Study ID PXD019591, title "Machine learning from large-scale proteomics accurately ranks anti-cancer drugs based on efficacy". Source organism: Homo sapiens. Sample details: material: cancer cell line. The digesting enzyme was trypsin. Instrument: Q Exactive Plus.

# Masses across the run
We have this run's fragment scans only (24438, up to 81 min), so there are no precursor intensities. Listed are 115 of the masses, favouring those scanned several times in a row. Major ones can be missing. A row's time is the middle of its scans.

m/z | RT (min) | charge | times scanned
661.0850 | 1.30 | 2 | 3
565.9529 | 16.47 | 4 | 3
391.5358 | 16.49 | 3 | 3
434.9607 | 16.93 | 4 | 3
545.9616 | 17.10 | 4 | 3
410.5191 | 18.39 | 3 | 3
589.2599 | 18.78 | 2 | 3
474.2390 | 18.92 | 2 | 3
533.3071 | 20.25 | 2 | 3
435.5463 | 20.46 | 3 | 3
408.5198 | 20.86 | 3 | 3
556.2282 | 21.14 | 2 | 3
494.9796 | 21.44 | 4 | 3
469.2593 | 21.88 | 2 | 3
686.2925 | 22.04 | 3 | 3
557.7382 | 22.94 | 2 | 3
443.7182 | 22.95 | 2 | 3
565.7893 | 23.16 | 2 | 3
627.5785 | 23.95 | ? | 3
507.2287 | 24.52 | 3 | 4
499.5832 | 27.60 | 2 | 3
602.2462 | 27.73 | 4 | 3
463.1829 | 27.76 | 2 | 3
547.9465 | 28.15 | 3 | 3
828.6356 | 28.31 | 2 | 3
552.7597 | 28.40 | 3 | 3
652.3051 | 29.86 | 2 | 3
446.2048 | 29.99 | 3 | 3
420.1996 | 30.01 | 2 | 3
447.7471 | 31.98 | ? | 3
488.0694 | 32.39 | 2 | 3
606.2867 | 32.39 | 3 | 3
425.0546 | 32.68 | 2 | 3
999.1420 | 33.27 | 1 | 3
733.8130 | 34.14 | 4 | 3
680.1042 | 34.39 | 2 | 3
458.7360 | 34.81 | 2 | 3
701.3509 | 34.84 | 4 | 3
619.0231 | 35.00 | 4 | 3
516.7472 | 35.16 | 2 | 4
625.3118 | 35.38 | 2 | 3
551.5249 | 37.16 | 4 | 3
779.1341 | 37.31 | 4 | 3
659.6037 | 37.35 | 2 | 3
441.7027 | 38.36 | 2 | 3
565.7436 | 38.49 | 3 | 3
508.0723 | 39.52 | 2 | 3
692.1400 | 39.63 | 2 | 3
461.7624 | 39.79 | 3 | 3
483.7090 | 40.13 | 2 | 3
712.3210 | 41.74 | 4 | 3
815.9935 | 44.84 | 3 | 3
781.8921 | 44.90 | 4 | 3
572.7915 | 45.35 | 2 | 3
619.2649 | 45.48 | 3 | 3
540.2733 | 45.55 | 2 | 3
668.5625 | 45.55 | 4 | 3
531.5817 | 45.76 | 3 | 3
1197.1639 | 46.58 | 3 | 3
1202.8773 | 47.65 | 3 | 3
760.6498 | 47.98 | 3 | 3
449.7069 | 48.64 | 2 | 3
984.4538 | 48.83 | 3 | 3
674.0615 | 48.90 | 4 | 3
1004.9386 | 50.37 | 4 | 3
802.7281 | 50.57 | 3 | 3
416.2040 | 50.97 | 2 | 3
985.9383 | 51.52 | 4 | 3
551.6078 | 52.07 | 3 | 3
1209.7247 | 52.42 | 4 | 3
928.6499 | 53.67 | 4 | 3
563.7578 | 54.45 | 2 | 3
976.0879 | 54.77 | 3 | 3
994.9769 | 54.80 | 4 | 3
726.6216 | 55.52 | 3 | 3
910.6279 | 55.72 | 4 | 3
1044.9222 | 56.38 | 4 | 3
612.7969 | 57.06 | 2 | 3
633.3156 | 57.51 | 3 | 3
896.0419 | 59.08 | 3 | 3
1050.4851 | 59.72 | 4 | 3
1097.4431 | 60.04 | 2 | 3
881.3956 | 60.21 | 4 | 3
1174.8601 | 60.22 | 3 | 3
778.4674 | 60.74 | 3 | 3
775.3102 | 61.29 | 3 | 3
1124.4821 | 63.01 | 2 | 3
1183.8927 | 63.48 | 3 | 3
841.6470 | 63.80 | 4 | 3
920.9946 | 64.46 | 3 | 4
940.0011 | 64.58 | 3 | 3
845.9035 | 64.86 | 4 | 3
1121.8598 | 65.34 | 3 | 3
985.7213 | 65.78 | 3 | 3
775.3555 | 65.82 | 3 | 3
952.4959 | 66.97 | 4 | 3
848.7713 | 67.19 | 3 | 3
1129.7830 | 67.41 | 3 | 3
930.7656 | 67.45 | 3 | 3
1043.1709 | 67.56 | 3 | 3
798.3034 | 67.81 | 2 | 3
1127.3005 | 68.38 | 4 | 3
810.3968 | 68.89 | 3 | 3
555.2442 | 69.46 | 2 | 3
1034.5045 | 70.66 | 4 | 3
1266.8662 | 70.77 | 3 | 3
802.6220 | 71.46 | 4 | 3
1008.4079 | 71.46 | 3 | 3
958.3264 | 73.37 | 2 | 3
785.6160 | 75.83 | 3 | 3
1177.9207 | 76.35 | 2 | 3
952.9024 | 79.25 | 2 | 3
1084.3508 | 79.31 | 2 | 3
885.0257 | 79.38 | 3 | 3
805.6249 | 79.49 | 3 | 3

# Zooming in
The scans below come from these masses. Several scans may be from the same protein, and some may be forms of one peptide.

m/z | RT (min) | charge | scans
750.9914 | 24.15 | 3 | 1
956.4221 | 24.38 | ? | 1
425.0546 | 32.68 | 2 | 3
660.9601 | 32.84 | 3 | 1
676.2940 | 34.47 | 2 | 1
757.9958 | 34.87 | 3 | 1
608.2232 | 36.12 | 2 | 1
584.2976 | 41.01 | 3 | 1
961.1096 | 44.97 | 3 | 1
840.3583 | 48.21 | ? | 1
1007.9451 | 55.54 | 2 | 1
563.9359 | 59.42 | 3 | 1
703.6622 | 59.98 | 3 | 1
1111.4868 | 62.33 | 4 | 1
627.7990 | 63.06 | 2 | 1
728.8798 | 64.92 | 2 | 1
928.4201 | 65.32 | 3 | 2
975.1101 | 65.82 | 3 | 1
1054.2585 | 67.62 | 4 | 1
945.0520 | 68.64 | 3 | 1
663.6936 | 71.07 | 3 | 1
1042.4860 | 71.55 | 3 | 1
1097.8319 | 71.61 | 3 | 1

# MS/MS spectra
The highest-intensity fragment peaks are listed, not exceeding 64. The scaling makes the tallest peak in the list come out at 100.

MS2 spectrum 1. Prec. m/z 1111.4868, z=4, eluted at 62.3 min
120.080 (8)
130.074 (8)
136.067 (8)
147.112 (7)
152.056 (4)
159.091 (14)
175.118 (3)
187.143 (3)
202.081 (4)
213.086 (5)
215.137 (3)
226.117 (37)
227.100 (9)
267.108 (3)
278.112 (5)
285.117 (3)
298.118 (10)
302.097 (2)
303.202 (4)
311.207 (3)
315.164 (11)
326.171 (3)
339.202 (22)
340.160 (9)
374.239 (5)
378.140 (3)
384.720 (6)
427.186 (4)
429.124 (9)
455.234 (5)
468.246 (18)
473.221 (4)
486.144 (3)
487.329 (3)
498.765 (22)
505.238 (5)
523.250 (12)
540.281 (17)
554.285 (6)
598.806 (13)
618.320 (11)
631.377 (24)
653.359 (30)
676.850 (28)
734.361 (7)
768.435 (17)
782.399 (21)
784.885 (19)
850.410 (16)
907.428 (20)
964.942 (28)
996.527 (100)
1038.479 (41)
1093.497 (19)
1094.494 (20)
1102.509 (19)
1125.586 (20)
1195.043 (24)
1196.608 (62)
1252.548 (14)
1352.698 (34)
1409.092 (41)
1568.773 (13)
Fragment assignments:
996.527: y10
1196.608: y12
1038.479: y20^2
226.117: int. PQ
1352.698: y14
653.359: b6
964.942: y19^2
676.850: y14^2
631.377: y7
498.765: y10^2
339.202: int. PQI
782.399: b7
907.428: y18^2
784.885: y16^2
1102.509: y21^2
1093.497: y21-18^2
468.246: int. PQIE
768.435: y8
540.281: b5
850.410: y17^2
159.091: imm W
598.806: y12^2
1568.773: y16
523.250: b5-17
315.164: b3
340.160: int. NPQ
227.100: int. EP
120.080: imm F
734.361: y15^2
147.112: y1
554.285: y11-18^2
384.720: y8^2
374.239: y4
202.081: int. SN
303.202: y3
487.329: y5
187.143: int. TI-28
215.137: int. TI
302.097: int. EDG
Ranked matches: {"LSNPQIEW[Oxidation]QNSTIDS[Phospho]EDGEQFDNMTDGVAEPMHGSLAGVK": "98%"}
Source protein: Activity-dependent neuroprotector homeobox protein (ADNP, Q9H2P0)

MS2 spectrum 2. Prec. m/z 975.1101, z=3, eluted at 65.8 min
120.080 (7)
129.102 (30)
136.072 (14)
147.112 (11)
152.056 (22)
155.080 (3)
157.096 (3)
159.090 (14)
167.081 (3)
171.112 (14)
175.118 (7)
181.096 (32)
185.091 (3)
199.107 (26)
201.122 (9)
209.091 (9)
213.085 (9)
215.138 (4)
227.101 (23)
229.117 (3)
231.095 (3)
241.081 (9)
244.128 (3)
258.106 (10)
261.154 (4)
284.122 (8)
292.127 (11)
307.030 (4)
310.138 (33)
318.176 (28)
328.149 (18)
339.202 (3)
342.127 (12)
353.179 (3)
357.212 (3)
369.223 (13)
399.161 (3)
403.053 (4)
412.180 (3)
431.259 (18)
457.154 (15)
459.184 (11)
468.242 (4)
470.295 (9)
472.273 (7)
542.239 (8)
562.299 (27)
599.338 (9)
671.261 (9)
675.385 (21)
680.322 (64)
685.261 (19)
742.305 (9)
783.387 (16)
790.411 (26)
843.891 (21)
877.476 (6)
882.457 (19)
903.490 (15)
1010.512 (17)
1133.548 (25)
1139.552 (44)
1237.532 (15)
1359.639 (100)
Fragment assignments:
1359.639: y12
680.322: y12^2
1139.552: b10-98
310.138: int. EPT-18
181.096: int. PT-18
129.102: y1-18
318.176: y3
562.299: y5
790.411: y7
199.107: int. PT
1133.548: y10
227.101: int. EP
675.385: y6
843.891: y15^2
685.261: int. PEDDLD
882.457: b8-98
431.259: y4
328.149: int. EPT
1010.512: b9-98
783.387: b7-98
457.154: int. PEDD
1237.532: b10
903.490: y8
171.112: int. LG
342.127: int. PED
147.112: y1
258.106: int. QE
470.295: b4
209.091: int. EP-18
599.338: b5
213.085: int. TE-18
201.122: a2
261.154: y2
229.117: b2
231.095: int. TE
357.212: b3
339.202: b3-18
244.128: y2-17
Ranked matches: {"DLKIES[Phospho]DVQEPTEPEDDLDIMLGNK": "99%"}
Source protein: Eukaryotic translation initiation factor 2 subunit 2 (EIF2S2, P20042)

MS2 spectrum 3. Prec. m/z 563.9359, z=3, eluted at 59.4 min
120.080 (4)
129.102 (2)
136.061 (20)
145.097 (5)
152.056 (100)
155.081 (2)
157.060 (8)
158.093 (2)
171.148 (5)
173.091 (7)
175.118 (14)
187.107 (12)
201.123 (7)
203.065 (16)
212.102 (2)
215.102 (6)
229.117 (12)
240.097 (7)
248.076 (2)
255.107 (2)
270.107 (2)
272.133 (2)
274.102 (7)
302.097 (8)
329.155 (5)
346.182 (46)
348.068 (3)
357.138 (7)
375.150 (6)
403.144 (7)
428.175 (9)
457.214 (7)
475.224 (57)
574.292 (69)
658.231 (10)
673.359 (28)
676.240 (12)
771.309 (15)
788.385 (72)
Fragment assignments:
788.385: y7
574.292: y5
475.224: y4
346.182: y3
673.359: y6
203.065: b2
771.309: b8-18
175.118: y1
229.117: int. DL
187.107: int. DV-28
676.240: b7
658.231: b7-18
428.175: b5-18
302.097: int. ADD
274.102: b3
357.138: b4-18
173.091: int. AT
457.214: y4-18
403.144: int. TADD
201.123: int. DL-28
375.150: b4
215.102: int. DV
145.097: int. AT-28
329.155: y3-17
155.081: int. AT-18
158.093: y1-17
272.133: y2-17
Ranked matches: {"SDATADDLIDVVEGNR": "99%"}
Source protein: Developmentally-regulated GTP-binding protein 1 (DRG1, Q9Y295)

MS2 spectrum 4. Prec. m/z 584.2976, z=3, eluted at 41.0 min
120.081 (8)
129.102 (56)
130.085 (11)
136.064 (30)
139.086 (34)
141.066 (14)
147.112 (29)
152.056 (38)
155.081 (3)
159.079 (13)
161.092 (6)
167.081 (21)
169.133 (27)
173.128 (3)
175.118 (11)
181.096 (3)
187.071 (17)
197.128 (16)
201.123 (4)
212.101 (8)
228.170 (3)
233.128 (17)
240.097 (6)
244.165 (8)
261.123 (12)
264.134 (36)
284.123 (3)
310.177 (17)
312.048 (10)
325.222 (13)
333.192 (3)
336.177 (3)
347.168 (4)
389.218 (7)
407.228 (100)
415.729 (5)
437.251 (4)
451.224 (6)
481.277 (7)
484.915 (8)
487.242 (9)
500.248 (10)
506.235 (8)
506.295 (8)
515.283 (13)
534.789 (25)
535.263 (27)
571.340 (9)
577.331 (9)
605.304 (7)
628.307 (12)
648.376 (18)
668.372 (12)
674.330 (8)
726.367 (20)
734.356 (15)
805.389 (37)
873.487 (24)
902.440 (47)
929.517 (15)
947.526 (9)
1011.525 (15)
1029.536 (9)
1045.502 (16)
Fragment assignments:
407.228: y3
129.102: y1-18
147.112: y1
873.487: y8
726.367: y13^2
648.376: y6
187.071: b2
310.177: y2
159.079: a2
325.222: int. PVK
628.307: y11^2
130.085: y1-17
1029.536: y10-98
577.331: y5
506.295: y4
389.218: y3-18
437.251: y8^2
Ranked matches: {"ADIPVKSS[Phospho]PQAAVPYK": "85%", "ADIPVKS[Phospho]SPQAAVPYK": "10%"}
Positional isomers that this scan does not fully resolve.
Source protein: Activity-dependent neuroprotector homeobox protein (ADNP, Q9H2P0)

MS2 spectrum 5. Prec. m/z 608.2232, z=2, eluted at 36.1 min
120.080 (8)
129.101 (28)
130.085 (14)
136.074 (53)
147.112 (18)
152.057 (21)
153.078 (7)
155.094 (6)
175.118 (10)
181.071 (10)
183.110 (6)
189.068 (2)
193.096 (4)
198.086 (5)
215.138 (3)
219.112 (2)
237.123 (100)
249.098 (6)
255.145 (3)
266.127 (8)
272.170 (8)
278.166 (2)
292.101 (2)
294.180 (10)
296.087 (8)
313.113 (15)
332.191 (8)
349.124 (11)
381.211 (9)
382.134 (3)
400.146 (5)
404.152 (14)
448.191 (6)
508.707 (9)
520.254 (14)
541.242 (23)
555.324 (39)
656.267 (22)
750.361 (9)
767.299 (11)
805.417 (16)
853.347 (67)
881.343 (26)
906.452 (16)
Fragment assignments:
237.123: a2
853.347: y7-98
136.074: imm Y
129.101: y1-18
541.242: y4
656.267: y5
147.112: y1
130.085: y1-17
767.299: y6-17
294.180: y2
508.707: y8-98^2
381.211: y3
120.080: imm F
Ranked matches: {"TYS[Phospho]QDC[Carbamidomethyl]SFK": "99%"}
Source protein: Protein polybromo-1 (PBRM1, Q86U86)

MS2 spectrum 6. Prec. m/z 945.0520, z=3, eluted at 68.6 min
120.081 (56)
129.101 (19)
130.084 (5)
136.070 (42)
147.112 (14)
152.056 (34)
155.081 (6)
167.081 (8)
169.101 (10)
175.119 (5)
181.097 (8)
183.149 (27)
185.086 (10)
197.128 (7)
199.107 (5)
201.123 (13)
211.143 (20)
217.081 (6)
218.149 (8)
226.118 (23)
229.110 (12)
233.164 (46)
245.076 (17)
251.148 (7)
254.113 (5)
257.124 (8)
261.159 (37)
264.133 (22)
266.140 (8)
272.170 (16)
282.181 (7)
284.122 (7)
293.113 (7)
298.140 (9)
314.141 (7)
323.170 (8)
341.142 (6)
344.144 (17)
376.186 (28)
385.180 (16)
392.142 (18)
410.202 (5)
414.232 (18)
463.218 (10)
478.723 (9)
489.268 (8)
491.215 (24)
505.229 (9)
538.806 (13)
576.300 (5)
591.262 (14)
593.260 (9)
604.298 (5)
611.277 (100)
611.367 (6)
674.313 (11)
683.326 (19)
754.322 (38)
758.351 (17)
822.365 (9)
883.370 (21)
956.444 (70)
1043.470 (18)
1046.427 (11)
Fragment assignments:
611.277: y6
956.444: y9
120.081: imm F
233.164: a2
261.159: b2
376.186: b3
491.215: int. FDEV
226.118: int. PQ
683.326: y13^2
392.142: int. FDE
1043.470: y10
344.144: int. DEV
245.076: int. DE
758.351: y7
385.180: y4
674.313: y13-18^2
593.260: y6-18
505.229: b4
478.723: y9^2
298.140: int. PEA
257.124: y2
323.170: int. PPQ
181.097: int. PT-18
314.141: y3
217.081: int. DE-28
604.298: b5
199.107: int. PT
576.300: a5
410.202: int. PPQS
Ranked matches: {"IFDEVMGC[Carbamidomethyl]FSDS[Phospho]PPQSPTFPEAGHT": "75%", "IFDEVMGC[Carbamidomethyl]FS[Phospho]DSPPQSPTFPEAGHT": "20%"}
Positional isomers that this scan does not fully resolve.
Source protein: Acetyl-CoA carboxylase 1 (ACACA, Q13085)

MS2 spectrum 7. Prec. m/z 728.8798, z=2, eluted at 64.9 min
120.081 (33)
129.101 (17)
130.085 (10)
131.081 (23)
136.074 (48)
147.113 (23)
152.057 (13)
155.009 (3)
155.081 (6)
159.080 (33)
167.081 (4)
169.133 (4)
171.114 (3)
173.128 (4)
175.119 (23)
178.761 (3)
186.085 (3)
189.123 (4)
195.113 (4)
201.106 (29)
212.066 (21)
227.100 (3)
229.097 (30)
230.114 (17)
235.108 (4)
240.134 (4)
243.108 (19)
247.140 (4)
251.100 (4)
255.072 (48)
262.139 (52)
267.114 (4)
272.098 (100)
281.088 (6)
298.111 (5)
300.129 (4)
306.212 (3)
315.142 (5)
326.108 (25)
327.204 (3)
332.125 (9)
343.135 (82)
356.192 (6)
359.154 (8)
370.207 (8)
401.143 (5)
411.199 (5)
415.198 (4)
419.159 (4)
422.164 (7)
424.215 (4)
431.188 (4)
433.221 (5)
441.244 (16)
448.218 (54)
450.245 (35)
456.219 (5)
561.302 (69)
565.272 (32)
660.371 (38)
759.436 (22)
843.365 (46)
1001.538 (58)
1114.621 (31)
Fragment assignments:
272.098: b2
343.135: b3
561.302: y4
1001.538: y8
448.218: y3
262.139: y2
255.072: b2-17
660.371: y5
1114.621: y9
326.108: b3-17
147.113: y1
759.436: y6
243.108: int. NQ
129.101: y1-18
441.244: int. NQVV
130.085: y1-17
356.192: int. LNQ
315.142: a3
456.219: b4
415.198: int. LWD
431.188: y3-17
327.204: int. QVV
186.085: int. NA
Ranked matches: {"[Carbamyl]-NNALNQVVLWDK": "85%"}
Source protein: Signal peptidase complex subunit 3 (SPCS3, P61009)

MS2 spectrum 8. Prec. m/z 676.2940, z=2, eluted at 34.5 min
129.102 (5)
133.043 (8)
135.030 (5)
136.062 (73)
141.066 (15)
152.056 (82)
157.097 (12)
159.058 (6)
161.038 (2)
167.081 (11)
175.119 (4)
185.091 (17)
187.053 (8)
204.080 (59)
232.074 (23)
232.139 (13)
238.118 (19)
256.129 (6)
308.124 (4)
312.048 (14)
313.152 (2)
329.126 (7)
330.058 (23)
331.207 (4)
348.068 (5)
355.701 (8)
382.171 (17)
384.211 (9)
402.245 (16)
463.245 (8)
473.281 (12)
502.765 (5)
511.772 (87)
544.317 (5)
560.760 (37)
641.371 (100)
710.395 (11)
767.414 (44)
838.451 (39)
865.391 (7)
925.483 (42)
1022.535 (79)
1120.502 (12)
Fragment assignments:
641.371: y7
511.772: y12-98^2
1022.535: y12-98
204.080: a2
767.414: y9-98
925.483: y11-98
838.451: y10-98
560.760: y12^2
232.074: b2
238.118: int. APS-18
185.091: int. PS
402.245: y4
232.139: y2
1120.502: y12
473.281: y5
157.097: int. VG
710.395: y8-98
167.081: int. PS-18
384.211: y9-98^2
133.043: a1
355.701: y8-98^2
463.245: y11-98^2
865.391: y9
329.126: b3
256.129: int. APS
544.317: y6
129.102: int. VG-28
175.119: y1
331.207: y3
313.152: int. PSAG
Ranked matches: {"C[Carbamidomethyl]APSAGS[Phospho]PAAAVGR": "99%"}
Source protein: 7SK snRNA methylphosphate capping enzyme (MEPCE, Q7L2J0)

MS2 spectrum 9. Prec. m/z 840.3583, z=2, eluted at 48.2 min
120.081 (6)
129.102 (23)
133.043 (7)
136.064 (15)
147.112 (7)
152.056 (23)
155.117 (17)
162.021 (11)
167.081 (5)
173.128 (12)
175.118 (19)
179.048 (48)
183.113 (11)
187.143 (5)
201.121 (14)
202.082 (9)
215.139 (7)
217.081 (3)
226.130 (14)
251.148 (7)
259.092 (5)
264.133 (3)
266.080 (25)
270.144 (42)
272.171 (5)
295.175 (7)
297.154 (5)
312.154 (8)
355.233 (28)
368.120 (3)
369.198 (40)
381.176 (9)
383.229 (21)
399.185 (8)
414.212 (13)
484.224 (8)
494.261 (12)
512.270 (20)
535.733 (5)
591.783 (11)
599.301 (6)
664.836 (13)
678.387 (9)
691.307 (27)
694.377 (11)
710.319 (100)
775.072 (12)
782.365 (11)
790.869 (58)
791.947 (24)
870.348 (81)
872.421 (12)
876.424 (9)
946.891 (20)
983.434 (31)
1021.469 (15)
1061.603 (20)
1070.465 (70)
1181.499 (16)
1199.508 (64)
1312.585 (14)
Fragment assignments:
710.319: y6
870.348: y7
1070.465: y9
1199.508: y10
270.144: b3-98
369.198: y3
983.434: y8
691.307: y12-98^2
383.229: b4-98
512.270: b5-98
175.118: y1
1181.499: y10-18
1312.585: y11
201.121: b2
872.421: b8-98
173.128: a2
183.113: b2-18
484.224: y4
133.043: imm C(cam)
599.301: b6-98
535.733: y9^2
368.120: b3
217.081: int. ES
Ranked matches: {"SLS[Phospho]IESLC[Carbamidomethyl]PEDGHR": "99%"}
Source protein: StAR-related lipid transfer protein 8 (STARD8, Q92502)

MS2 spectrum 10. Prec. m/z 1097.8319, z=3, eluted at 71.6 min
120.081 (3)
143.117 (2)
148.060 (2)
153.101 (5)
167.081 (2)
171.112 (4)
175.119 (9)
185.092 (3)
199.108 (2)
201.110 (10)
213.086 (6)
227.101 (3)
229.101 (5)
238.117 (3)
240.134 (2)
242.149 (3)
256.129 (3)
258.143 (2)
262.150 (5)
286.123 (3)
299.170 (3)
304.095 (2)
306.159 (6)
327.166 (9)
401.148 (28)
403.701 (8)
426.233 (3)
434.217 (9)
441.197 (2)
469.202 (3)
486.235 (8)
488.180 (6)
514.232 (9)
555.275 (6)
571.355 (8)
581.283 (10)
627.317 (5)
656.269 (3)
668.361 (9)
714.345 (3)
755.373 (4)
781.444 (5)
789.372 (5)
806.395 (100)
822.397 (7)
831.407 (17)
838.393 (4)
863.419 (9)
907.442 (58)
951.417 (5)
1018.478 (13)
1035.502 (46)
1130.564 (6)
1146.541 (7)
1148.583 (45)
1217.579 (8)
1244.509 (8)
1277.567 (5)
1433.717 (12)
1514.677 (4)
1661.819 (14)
Fragment assignments:
806.395: y6
907.442: y7
1035.502: y8
1148.583: y9
401.148: int. PMGD
831.407: y14^2
1661.819: y14
1018.478: y8-17
1433.717: y12
581.283: y4
514.232: int. PMGDI
175.119: y1
327.166: b4-18
434.217: y3
403.701: y6^2
822.397: y14-18^2
306.159: y2
1130.564: y9-18
229.101: int. PM
951.417: b10
627.317: int. PMGDIL
153.101: b2-18
1277.567: b14-98
789.372: y6-17
171.112: b2
286.123: int. PMG
185.092: int. SP
242.149: int. LQ
238.117: int. PAS-18
120.081: imm F
256.129: int. PAS
199.108: int. TP
304.095: int. MGD
167.081: int. SP-18
240.134: b3-18
258.143: b3
143.117: a2
Ranked matches: {"VASSSSGNNFLSGS[Phospho]PASPMGDILQTPQFQMR": "45%", "VASSSSGNNFLSGSPAS[Phospho]PMGDILQTPQFQMR": "35%", "VASSSSGNNFLS[Phospho]GSPASPMGDILQTPQFQMR": "10%"}
Positional isomers that this scan does not fully resolve.
Source protein: Nuclear mitotic apparatus protein 1 (NUMA1, Q14980)

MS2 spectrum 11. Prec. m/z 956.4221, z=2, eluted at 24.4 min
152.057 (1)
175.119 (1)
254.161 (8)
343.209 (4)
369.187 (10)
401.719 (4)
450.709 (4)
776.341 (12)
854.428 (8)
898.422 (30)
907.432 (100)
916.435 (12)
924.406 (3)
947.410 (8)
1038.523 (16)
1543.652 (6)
Fragment assignments:
907.432: p-98^2
1038.523: y10
776.341: b8-98
369.187: b3
254.161: b2
854.428: y8
947.410: p-18^2
1543.652: y15
343.209: y3
175.119: y1
Ranked matches: {"RPDHSGGS[Phospho]PSPPTSEPAR": "80%", "RPDHS[Phospho]GGSPSPPTSEPAR": "10%"}
Positional isomers that this scan does not fully resolve.
Source protein: Smad nuclear-interacting protein 1 (SNIP1, Q8TAD8)

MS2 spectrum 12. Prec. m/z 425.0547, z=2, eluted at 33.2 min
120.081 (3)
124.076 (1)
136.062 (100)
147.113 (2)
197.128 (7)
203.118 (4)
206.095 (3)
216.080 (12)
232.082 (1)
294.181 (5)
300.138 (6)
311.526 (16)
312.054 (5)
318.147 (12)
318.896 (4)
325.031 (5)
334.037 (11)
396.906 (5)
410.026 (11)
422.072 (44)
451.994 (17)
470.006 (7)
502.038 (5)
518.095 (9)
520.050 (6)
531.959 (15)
Fragment assignments: nothing assigned
Ranked matches: no peptide assigned

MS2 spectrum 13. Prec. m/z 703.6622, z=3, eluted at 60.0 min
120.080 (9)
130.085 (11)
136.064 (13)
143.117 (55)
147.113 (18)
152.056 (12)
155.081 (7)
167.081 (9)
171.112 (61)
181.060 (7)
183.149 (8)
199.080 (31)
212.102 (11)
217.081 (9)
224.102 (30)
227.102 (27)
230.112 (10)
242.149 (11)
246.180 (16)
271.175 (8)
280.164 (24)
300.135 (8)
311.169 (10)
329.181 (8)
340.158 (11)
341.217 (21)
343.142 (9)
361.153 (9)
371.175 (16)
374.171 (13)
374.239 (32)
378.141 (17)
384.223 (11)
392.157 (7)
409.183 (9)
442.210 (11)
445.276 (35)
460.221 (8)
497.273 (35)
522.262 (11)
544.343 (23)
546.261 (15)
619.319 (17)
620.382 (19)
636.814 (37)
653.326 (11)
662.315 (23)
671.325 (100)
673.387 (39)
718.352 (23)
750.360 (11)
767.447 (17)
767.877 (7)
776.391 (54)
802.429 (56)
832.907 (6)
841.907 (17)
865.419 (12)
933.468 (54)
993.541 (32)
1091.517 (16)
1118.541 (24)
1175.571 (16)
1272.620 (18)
Fragment assignments:
671.325: y14-98^2
171.112: b2
802.429: y8
143.117: a2
776.391: y16-98^2
933.468: y9
673.387: y7
636.814: y13^2
445.276: y5
374.239: y4
1118.541: y11
544.343: y6
147.113: y1
1272.620: y13
378.141: int. PLS[Phospho]
841.907: y17-98^2
246.180: y2
1175.571: y12
522.262: y10-18^2
212.102: int. PGG
130.085: y1-17
442.210: b5-18
242.149: b3
340.158: int. PGGQ
230.112: int. AAS
311.169: b4-18
361.153: int. AASM
460.221: b5
329.181: b4
155.081: int. PG
Ranked matches: {"VAASMPLS[Phospho]PGGQMEEVAGAVK": "99%"}
Source protein: Histone-lysine N-methyltransferase 2B (KMT2B, Q9UMN6)

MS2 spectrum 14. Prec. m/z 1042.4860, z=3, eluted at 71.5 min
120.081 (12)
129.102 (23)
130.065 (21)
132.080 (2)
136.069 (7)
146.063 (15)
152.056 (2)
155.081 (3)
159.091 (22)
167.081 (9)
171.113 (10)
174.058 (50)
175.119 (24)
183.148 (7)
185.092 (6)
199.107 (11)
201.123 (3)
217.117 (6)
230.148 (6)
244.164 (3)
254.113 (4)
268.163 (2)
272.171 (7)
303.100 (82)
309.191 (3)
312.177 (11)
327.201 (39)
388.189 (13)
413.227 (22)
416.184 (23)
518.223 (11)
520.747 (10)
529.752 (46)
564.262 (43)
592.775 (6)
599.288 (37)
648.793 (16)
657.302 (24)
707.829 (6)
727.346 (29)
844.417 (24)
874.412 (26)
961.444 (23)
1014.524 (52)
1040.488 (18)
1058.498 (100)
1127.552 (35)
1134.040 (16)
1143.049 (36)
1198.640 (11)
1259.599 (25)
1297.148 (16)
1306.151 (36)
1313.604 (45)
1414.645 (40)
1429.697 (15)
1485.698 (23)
Fragment assignments:
1058.498: y9
303.100: b2
174.058: b1
529.752: y9^2
1313.604: y11-98
564.262: y10-98^2
1414.645: y12-98
327.201: int. PTK
599.288: y5
727.346: y6
874.412: y7
1259.599: b11
657.302: y11-98^2
175.119: y1
961.444: y8
416.184: b3
413.227: y3
159.091: imm W
1040.488: y9-18
146.063: a1
1429.697: b13
388.189: a3
120.081: imm F
518.223: int. PGTFD
199.107: int. PT
312.177: y2
171.113: int. LG
520.747: y9-18^2
167.081: int. PS-18
185.092: int. PS
707.829: y12-98^2
230.148: int. TK
309.191: int. PTK-18
155.081: int. PG
Ranked matches: {"[Acetyl]-MELPTKPGTFDLGLATWS[Phospho]PSFQGETHR": "99%"}
Source protein: GTPase ERas (ERAS, Q7Z444)

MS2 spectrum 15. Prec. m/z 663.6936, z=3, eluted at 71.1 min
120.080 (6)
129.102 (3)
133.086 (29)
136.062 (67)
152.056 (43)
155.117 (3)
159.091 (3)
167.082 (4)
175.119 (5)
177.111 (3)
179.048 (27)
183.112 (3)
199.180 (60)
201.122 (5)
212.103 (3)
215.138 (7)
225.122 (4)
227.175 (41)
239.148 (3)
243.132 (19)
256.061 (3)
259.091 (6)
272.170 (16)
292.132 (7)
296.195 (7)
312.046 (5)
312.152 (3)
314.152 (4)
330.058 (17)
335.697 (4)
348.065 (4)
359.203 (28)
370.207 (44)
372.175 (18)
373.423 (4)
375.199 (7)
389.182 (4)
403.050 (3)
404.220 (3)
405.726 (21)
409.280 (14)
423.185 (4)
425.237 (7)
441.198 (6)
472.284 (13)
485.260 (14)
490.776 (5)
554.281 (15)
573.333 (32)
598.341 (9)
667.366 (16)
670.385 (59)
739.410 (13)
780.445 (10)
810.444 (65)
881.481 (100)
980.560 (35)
Fragment assignments:
881.481: y9-98
810.444: y8-98
199.180: a2
670.385: y6
370.207: y7-98^2
227.175: b2
980.560: y10-98
573.333: y5
359.203: y3
405.726: y8-98^2
243.132: int. IE
372.175: int. IEE
272.170: y2
485.260: int. IIEE
472.284: y4
739.410: y7-98
780.445: b7-18
598.341: b5
215.138: int. TL
259.091: int. EE
175.119: y1
201.122: int. LS
490.776: y10-98^2
335.697: y6^2
225.122: int. IE-18
183.112: int. LS-18
Ranked matches: {"IIIEELSLVAAS[Phospho]PTLSPR": "99%"}
Source protein: Serine/threonine-protein kinase N2 (PKN2, Q16513)

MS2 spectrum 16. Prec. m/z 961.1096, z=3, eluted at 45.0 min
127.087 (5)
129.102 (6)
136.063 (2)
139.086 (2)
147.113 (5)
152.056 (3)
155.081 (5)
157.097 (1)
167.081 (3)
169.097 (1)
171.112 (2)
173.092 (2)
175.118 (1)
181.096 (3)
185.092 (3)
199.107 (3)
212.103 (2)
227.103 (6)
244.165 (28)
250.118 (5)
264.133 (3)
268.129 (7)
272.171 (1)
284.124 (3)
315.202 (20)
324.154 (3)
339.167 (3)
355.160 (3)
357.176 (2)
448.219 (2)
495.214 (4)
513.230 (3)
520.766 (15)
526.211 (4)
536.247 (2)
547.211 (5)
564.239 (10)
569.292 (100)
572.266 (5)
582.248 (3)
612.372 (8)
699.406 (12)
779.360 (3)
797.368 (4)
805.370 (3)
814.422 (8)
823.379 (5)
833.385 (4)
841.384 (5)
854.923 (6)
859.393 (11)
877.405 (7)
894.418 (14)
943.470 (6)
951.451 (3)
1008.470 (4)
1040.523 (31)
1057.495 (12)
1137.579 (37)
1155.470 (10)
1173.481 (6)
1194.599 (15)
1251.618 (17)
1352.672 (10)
Fragment assignments:
569.292: y11^2
1137.579: y11
1040.523: y10
244.165: y2
315.202: y3
1251.618: y13
1194.599: y12
520.766: y10^2
699.406: y7
1352.672: y14
1155.470: b12-18
612.372: y6
814.422: y8
877.405: b10-98
854.923: y18^2
227.103: int. PE
943.470: y9
1173.481: b12
129.102: y1-18
147.113: y1
127.087: int. GP-28
155.081: int. GP
526.211: int. PPEDS
495.214: b6-18
199.107: int. PT
513.230: b6
324.154: int. PPE
167.081: int. PS-18
284.124: int. GPE
582.248: b7-98
181.096: int. PT-18
355.160: b4
185.092: int. PS
173.092: int. TA
212.103: int. GGP
171.112: int. VA
357.176: int. PSTA
169.097: int. AP
157.097: int. PS-28
Ranked matches: {"AGPEGTS[Phospho]PPTPTPSTATGGPPEDSPTVAPK": "60%", "AGPEGTSPPT[Phospho]PTPSTATGGPPEDSPTVAPK": "35%"}
Positional isomers that this scan does not fully resolve.
Source protein: Histone-lysine N-methyltransferase 2B (KMT2B, Q9UMN6)

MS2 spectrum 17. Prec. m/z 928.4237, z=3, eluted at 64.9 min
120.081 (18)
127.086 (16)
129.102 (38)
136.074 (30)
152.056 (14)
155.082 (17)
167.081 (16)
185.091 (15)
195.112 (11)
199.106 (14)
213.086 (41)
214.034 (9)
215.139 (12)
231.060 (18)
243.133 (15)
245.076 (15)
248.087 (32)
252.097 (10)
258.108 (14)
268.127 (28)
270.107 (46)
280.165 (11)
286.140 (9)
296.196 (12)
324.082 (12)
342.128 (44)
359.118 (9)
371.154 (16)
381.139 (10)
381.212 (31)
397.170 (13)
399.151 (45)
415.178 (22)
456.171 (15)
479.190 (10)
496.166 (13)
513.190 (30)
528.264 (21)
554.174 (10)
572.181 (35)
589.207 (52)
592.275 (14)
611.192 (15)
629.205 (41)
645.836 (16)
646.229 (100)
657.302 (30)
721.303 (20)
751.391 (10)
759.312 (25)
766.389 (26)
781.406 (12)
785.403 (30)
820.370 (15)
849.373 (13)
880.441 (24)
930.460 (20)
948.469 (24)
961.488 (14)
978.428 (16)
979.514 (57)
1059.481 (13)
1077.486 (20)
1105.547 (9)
Fragment assignments:
646.229: y6
979.514: b9-98
589.207: y5
270.107: int. GPD
399.151: int. GPDE
342.128: int. PDE
213.086: int. PD
629.205: y6-17
572.181: y5-17
248.087: y2
381.212: b4-98
657.302: int. PSTELE
136.074: imm Y
268.127: b3-98
759.312: y7
880.441: b8-98
415.178: int. PSTE
528.264: int. PSTEL
721.303: b6
1077.486: b9
231.060: y2-17
155.082: int. GP
978.428: b8
167.081: int. PS-18
127.086: int. GP-28
185.091: int. PS
245.076: int. DE
243.133: int. LE
456.171: int. PDEN
199.106: b2
258.108: int. EQ
592.275: b5
849.373: b7
1059.481: b9-18
215.139: int. LE-28
751.391: b7-98
479.190: b4
286.140: int. PST
359.118: y3-18
Ranked matches: {"TPS[Phospho]LLEQEVKPSTELEYLGPDEND": "70%", "T[Phospho]PSLLEQEVKPSTELEYLGPDEND": "25%"}
Positional isomers that this scan does not fully resolve.
Source protein: Solute carrier family 2, facilitated glucose transporter member 4 (SLC2A4, P14672)

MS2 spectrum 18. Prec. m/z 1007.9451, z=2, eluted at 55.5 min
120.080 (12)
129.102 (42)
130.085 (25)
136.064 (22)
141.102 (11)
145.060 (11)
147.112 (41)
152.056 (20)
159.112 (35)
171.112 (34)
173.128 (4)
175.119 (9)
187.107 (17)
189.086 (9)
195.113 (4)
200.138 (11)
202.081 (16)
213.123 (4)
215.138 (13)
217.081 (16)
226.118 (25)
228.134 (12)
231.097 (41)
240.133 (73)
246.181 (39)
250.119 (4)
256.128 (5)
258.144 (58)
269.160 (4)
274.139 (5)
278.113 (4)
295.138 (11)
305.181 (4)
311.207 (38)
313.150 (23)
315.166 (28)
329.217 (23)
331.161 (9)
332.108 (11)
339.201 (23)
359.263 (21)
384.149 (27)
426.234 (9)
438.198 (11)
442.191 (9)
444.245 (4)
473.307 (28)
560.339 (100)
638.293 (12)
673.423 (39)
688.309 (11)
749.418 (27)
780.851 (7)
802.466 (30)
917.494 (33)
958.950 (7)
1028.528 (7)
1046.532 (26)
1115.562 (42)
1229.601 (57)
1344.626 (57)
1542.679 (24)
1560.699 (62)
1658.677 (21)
Fragment assignments:
560.339: y5
240.133: b3-18
1560.699: y14-98
258.144: b3
1229.601: y11-98
1344.626: y12-98
1115.562: y10-98
129.102: y1-18
147.112: y1
246.181: y2
673.423: y6
159.112: int. SV-28
171.112: b2
917.494: y8
802.466: y7
315.166: int. ISN
473.307: y4
1046.532: y9
130.085: y1-17
339.201: b4-18
1658.677: y14
359.263: y3
187.107: int. SV
217.081: int. SE
202.081: int. SN
228.134: int. NL
200.138: int. NL-28
332.108: int. SED
688.309: b7
145.060: int. GS
426.234: b5-18
331.161: int. GSVS
189.086: int. SE-28
958.950: p-98^2
780.851: y14-98^2
1028.528: y9-18
256.128: int. SVS-18
274.139: int. SVS
444.245: b5
Ranked matches: {"IGSVSEDNS[Phospho]EDEISNLVK": "99%"}
Source protein: Acetyl-CoA carboxylase 1 (ACACA, Q13085)

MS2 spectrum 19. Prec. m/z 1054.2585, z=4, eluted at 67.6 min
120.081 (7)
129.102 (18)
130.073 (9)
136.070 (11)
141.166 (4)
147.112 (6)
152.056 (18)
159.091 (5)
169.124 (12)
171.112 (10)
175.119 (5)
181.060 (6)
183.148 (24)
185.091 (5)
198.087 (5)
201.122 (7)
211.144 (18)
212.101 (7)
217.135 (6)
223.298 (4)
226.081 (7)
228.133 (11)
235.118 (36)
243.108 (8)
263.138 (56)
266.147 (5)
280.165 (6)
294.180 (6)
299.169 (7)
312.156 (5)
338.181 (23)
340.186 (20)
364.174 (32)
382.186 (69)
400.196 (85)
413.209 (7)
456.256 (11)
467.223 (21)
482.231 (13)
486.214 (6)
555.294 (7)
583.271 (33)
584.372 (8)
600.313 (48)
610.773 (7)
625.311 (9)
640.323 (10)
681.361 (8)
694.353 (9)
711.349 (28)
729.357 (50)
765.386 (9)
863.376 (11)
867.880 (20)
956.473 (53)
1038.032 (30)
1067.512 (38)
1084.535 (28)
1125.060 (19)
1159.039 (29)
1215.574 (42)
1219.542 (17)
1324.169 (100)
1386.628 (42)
Fragment assignments:
400.196: y3
382.186: y3-18
263.138: y2
956.473: y8
729.357: y6
600.313: y5
1215.574: y10
1067.512: y9-17
583.271: int. PLQED
711.349: y6-18
1084.535: y9
338.181: int. TVH
467.223: int. ETVH
1219.542: b11
482.231: b5-98
863.376: b8
640.323: int. PSVENI
171.112: b2
765.386: b8-98
120.081: imm F
299.169: b3
413.209: b4
486.214: int. LQED
Ranked matches: {"VAQNS[Phospho]PSVENIQTSQAEQAKPLQEDILMQNIETVHPF": "75%", "VAQNSPS[Phospho]VENIQTSQAEQAKPLQEDILMQNIETVHPF": "10%"}
Positional isomers that this scan does not fully resolve.
Source protein: PHD finger protein 3 (PHF3, Q92576)

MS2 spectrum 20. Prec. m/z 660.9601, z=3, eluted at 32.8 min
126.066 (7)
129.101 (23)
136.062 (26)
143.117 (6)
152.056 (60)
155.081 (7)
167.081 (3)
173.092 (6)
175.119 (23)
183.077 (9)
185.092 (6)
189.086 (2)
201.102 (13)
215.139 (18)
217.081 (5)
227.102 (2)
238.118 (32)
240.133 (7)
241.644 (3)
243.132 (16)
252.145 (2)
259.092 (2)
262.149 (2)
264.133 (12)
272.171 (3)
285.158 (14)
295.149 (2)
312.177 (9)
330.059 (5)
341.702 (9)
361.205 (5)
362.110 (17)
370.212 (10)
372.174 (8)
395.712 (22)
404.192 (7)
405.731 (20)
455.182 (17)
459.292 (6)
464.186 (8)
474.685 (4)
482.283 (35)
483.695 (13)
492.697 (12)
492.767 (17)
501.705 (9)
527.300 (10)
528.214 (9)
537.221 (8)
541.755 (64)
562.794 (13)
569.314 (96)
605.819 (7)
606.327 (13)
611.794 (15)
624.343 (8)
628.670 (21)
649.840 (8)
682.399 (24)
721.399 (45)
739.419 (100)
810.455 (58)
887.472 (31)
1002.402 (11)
Fragment assignments:
739.419: y7
569.314: y5
810.455: y8
482.283: y4
682.399: y6
175.119: y1
405.731: y8^2
285.158: y5^2
1002.402: b10-98
370.212: y7^2
312.177: y2
341.702: y6^2
183.077: b2-18
501.705: b10-98^2
537.221: b11-98^2
173.092: a2
361.205: y7-18^2
241.644: y4^2
295.149: y2-17
Ranked matches: {"EAEKS[Phospho]EDSSGAAGLSGLHR": "35%", "EAEKSEDSS[Phospho]GAAGLSGLHR": "30%", "EAEKSEDS[Phospho]SGAAGLSGLHR": "25%"}
Positional isomers that this scan does not fully resolve.
Source protein: Protein polybromo-1 (PBRM1, Q86U86)

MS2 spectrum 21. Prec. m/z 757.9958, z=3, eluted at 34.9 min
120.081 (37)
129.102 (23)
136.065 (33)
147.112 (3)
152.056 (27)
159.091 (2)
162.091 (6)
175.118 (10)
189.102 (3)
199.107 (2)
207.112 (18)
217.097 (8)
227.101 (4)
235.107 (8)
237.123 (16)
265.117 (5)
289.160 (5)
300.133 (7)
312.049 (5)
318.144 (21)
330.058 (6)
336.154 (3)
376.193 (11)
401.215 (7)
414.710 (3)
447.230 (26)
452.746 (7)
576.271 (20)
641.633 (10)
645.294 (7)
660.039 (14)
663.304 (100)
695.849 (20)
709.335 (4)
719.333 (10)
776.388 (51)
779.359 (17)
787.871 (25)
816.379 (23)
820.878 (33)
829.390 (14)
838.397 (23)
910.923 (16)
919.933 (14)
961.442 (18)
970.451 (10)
Fragment assignments:
663.304: y7
776.388: y8
120.081: imm F
447.230: y5
787.871: y15-98^2
838.397: y16-98^2
318.144: b3-18
576.271: y6
695.849: y13^2
207.112: a2
237.123: int. TY-28
919.933: y17-98^2
376.193: y4
175.118: y1
970.451: y18-98^2
217.097: b2-18
235.107: b2
452.746: y9^2
645.294: y7-18
265.117: int. TY
289.160: y3
336.154: b3
Ranked matches: {"FSTYTS[Phospho]DKDENKLSEASGGR": "90%", "FSTYT[Phospho]SDKDENKLSEASGGR": "5%"}
Positional isomers that this scan does not fully resolve.
Source protein: Zinc finger CCCH domain-containing protein 15 (ZC3H15, Q8WU90)

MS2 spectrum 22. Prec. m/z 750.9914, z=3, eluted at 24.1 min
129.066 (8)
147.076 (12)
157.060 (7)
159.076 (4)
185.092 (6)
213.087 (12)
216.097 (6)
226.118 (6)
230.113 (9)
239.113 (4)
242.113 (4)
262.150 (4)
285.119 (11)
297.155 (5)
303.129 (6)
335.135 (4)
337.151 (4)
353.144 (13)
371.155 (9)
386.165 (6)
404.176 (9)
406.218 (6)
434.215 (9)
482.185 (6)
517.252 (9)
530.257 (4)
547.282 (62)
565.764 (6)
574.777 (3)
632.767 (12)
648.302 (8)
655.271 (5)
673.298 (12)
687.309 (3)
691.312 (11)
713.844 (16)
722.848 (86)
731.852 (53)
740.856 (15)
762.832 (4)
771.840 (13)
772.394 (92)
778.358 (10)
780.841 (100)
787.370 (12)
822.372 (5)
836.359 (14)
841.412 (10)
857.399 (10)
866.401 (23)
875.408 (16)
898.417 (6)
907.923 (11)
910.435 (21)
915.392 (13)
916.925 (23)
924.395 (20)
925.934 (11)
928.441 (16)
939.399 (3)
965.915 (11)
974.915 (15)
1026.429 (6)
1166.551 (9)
Fragment assignments:
780.841: y15^2
772.394: y7
547.282: y5
731.852: y15-98^2
924.395: y18^2
875.408: y18-98^2
928.441: y9-98
974.915: y19^2
836.359: y16-18^2
915.392: y18-18^2
771.840: y15-18^2
147.076: a2
632.767: y11^2
285.119: b3-18
925.934: y19-98^2
965.915: y19-18^2
841.412: y8-98
1166.551: y11-98
404.176: b4
230.113: int. QT
434.215: int. PGAAH
129.066: int. GA
157.060: b2-18
1026.429: y9
226.118: int. PQ
386.165: b4-18
185.092: int. PS
303.129: b3
216.097: int. SQ
297.155: int. PGAA
262.150: y2
530.257: y5-17
159.076: int. TG
239.113: int. HT
939.399: y8
Ranked matches: {"SSQTGTEPGAAHTSS[Phospho]PQPSTSR": "90%"}
Source protein: Activating molecule in BECN1-regulated autophagy protein 1 (AMBRA1, Q9C0C7)

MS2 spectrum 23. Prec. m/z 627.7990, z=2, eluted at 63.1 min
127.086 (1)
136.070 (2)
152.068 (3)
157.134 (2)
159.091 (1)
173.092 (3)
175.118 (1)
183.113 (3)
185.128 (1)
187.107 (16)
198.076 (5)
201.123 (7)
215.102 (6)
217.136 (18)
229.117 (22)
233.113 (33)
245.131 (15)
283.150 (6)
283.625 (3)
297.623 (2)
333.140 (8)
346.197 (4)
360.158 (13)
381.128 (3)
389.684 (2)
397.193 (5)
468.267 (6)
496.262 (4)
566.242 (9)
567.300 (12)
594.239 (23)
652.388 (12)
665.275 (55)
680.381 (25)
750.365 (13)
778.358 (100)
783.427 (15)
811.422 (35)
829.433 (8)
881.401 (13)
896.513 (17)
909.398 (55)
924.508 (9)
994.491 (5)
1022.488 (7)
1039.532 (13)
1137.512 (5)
Fragment assignments:
778.358: b7
665.275: b6
909.398: b8
811.422: b8-98
233.113: y2
680.381: b7-98
594.239: b5
229.117: int. LD
217.136: int. LM-28
245.131: int. LM
750.365: a7
881.401: a8
1039.532: b10-98
360.158: int. MLD
567.300: b6-98
566.242: a5
924.508: b9-98
333.140: b6^2
201.123: int. LD-28
1022.488: b9
283.150: b3-98
215.102: y2-18
1137.512: b10
994.491: a9
397.193: b4-98
496.262: b5-98
346.197: y3
381.128: b3
389.684: b7^2
297.623: b5^2
157.134: int. AL-28
185.128: int. AL
Ranked matches: {"RGS[Phospho]NVALMLDV": "99%"}
Source protein: Tyrosine-protein phosphatase non-receptor type 7 (PTPN7, P35236)

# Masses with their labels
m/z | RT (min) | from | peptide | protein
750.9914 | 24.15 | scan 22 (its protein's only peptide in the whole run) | SSQTGTEPGAAHTSS[Phospho]PQPSTSR | AMBRA1 (rests on one peptide)
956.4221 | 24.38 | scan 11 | RPDHSGGS[Phospho]PSPPTSEPAR (site uncertain) | SNIP1
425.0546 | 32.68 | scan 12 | unknown | -
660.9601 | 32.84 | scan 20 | EAEKS[Phospho]EDSSGAAGLSGLHR (site uncertain) | PBRM1
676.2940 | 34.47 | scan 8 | C[Carbamidomethyl]APSAGS[Phospho]PAAAVGR | MEPCE
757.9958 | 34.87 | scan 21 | FSTYTS[Phospho]DKDENKLSEASGGR (site uncertain) | ZC3H15
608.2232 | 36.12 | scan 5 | TYS[Phospho]QDC[Carbamidomethyl]SFK | PBRM1
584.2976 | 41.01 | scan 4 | ADIPVKSS[Phospho]PQAAVPYK (site uncertain) | ADNP
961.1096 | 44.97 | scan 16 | AGPEGTS[Phospho]PPTPTPSTATGGPPEDSPTVAPK (site uncertain) | KMT2B
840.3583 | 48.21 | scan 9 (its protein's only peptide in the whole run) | SLS[Phospho]IESLC[Carbamidomethyl]PEDGHR | STARD8 (rests on one peptide)
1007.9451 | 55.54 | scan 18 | IGSVSEDNS[Phospho]EDEISNLVK | ACACA
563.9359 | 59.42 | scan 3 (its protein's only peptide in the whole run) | SDATADDLIDVVEGNR | DRG1 (rests on one peptide)
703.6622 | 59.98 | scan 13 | VAASMPLS[Phospho]PGGQMEEVAGAVK | KMT2B
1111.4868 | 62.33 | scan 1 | LSNPQIEW[Oxidation]QNSTIDS[Phospho]EDGEQFDNMTDGVAEPMHGSLAGVK | ADNP
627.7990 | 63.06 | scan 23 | RGS[Phospho]NVALMLDV | PTPN7
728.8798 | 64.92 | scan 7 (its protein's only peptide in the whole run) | [Carbamyl]-NNALNQVVLWDK | SPCS3 (rests on one peptide)
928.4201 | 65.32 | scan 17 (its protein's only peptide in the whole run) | TPS[Phospho]LLEQEVKPSTELEYLGPDEND (site uncertain) | SLC2A4 (rests on one peptide)
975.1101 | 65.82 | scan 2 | DLKIES[Phospho]DVQEPTEPEDDLDIMLGNK | EIF2S2
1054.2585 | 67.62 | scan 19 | VAQNS[Phospho]PSVENIQTSQAEQAKPLQEDILMQNIETVHPF (site uncertain) | PHF3
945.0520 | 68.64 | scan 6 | IFDEVMGC[Carbamidomethyl]FSDS[Phospho]PPQSPTFPEAGHT (site uncertain) | ACACA
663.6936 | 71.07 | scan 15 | IIIEELSLVAAS[Phospho]PTLSPR | PKN2
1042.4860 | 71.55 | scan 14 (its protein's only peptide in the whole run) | [Acetyl]-MELPTKPGTFDLGLATWS[Phospho]PSFQGETHR | ERAS (rests on one peptide)
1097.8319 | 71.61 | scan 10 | VASSSSGNNFLSGS[Phospho]PASPMGDILQTPQFQMR (site uncertain) | NUMA1

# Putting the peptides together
- Scans 1 and 4: 2 peptides of Activity-dependent neuroprotector homeobox protein (ADNP, Q9H2P0). These scans cover residues 601-616 and 1057-1096 of its 1102 residues.
- Scans 5 and 20: 2 peptides of Protein polybromo-1 (PBRM1, Q86U86). These scans cover residues 927-954 of its 1689 residues.
- Scans 6 and 18: 2 peptides of Acetyl-CoA carboxylase 1 (ACACA, Q13085). These scans cover residues 21-38 and 1248-1272 of its 2346 residues.
- Scans 13 and 16: 2 peptides of Histone-lysine N-methyltransferase 2B (KMT2B, Q9UMN6). These scans cover residues 487-516 and 814-834 of its 2715 residues.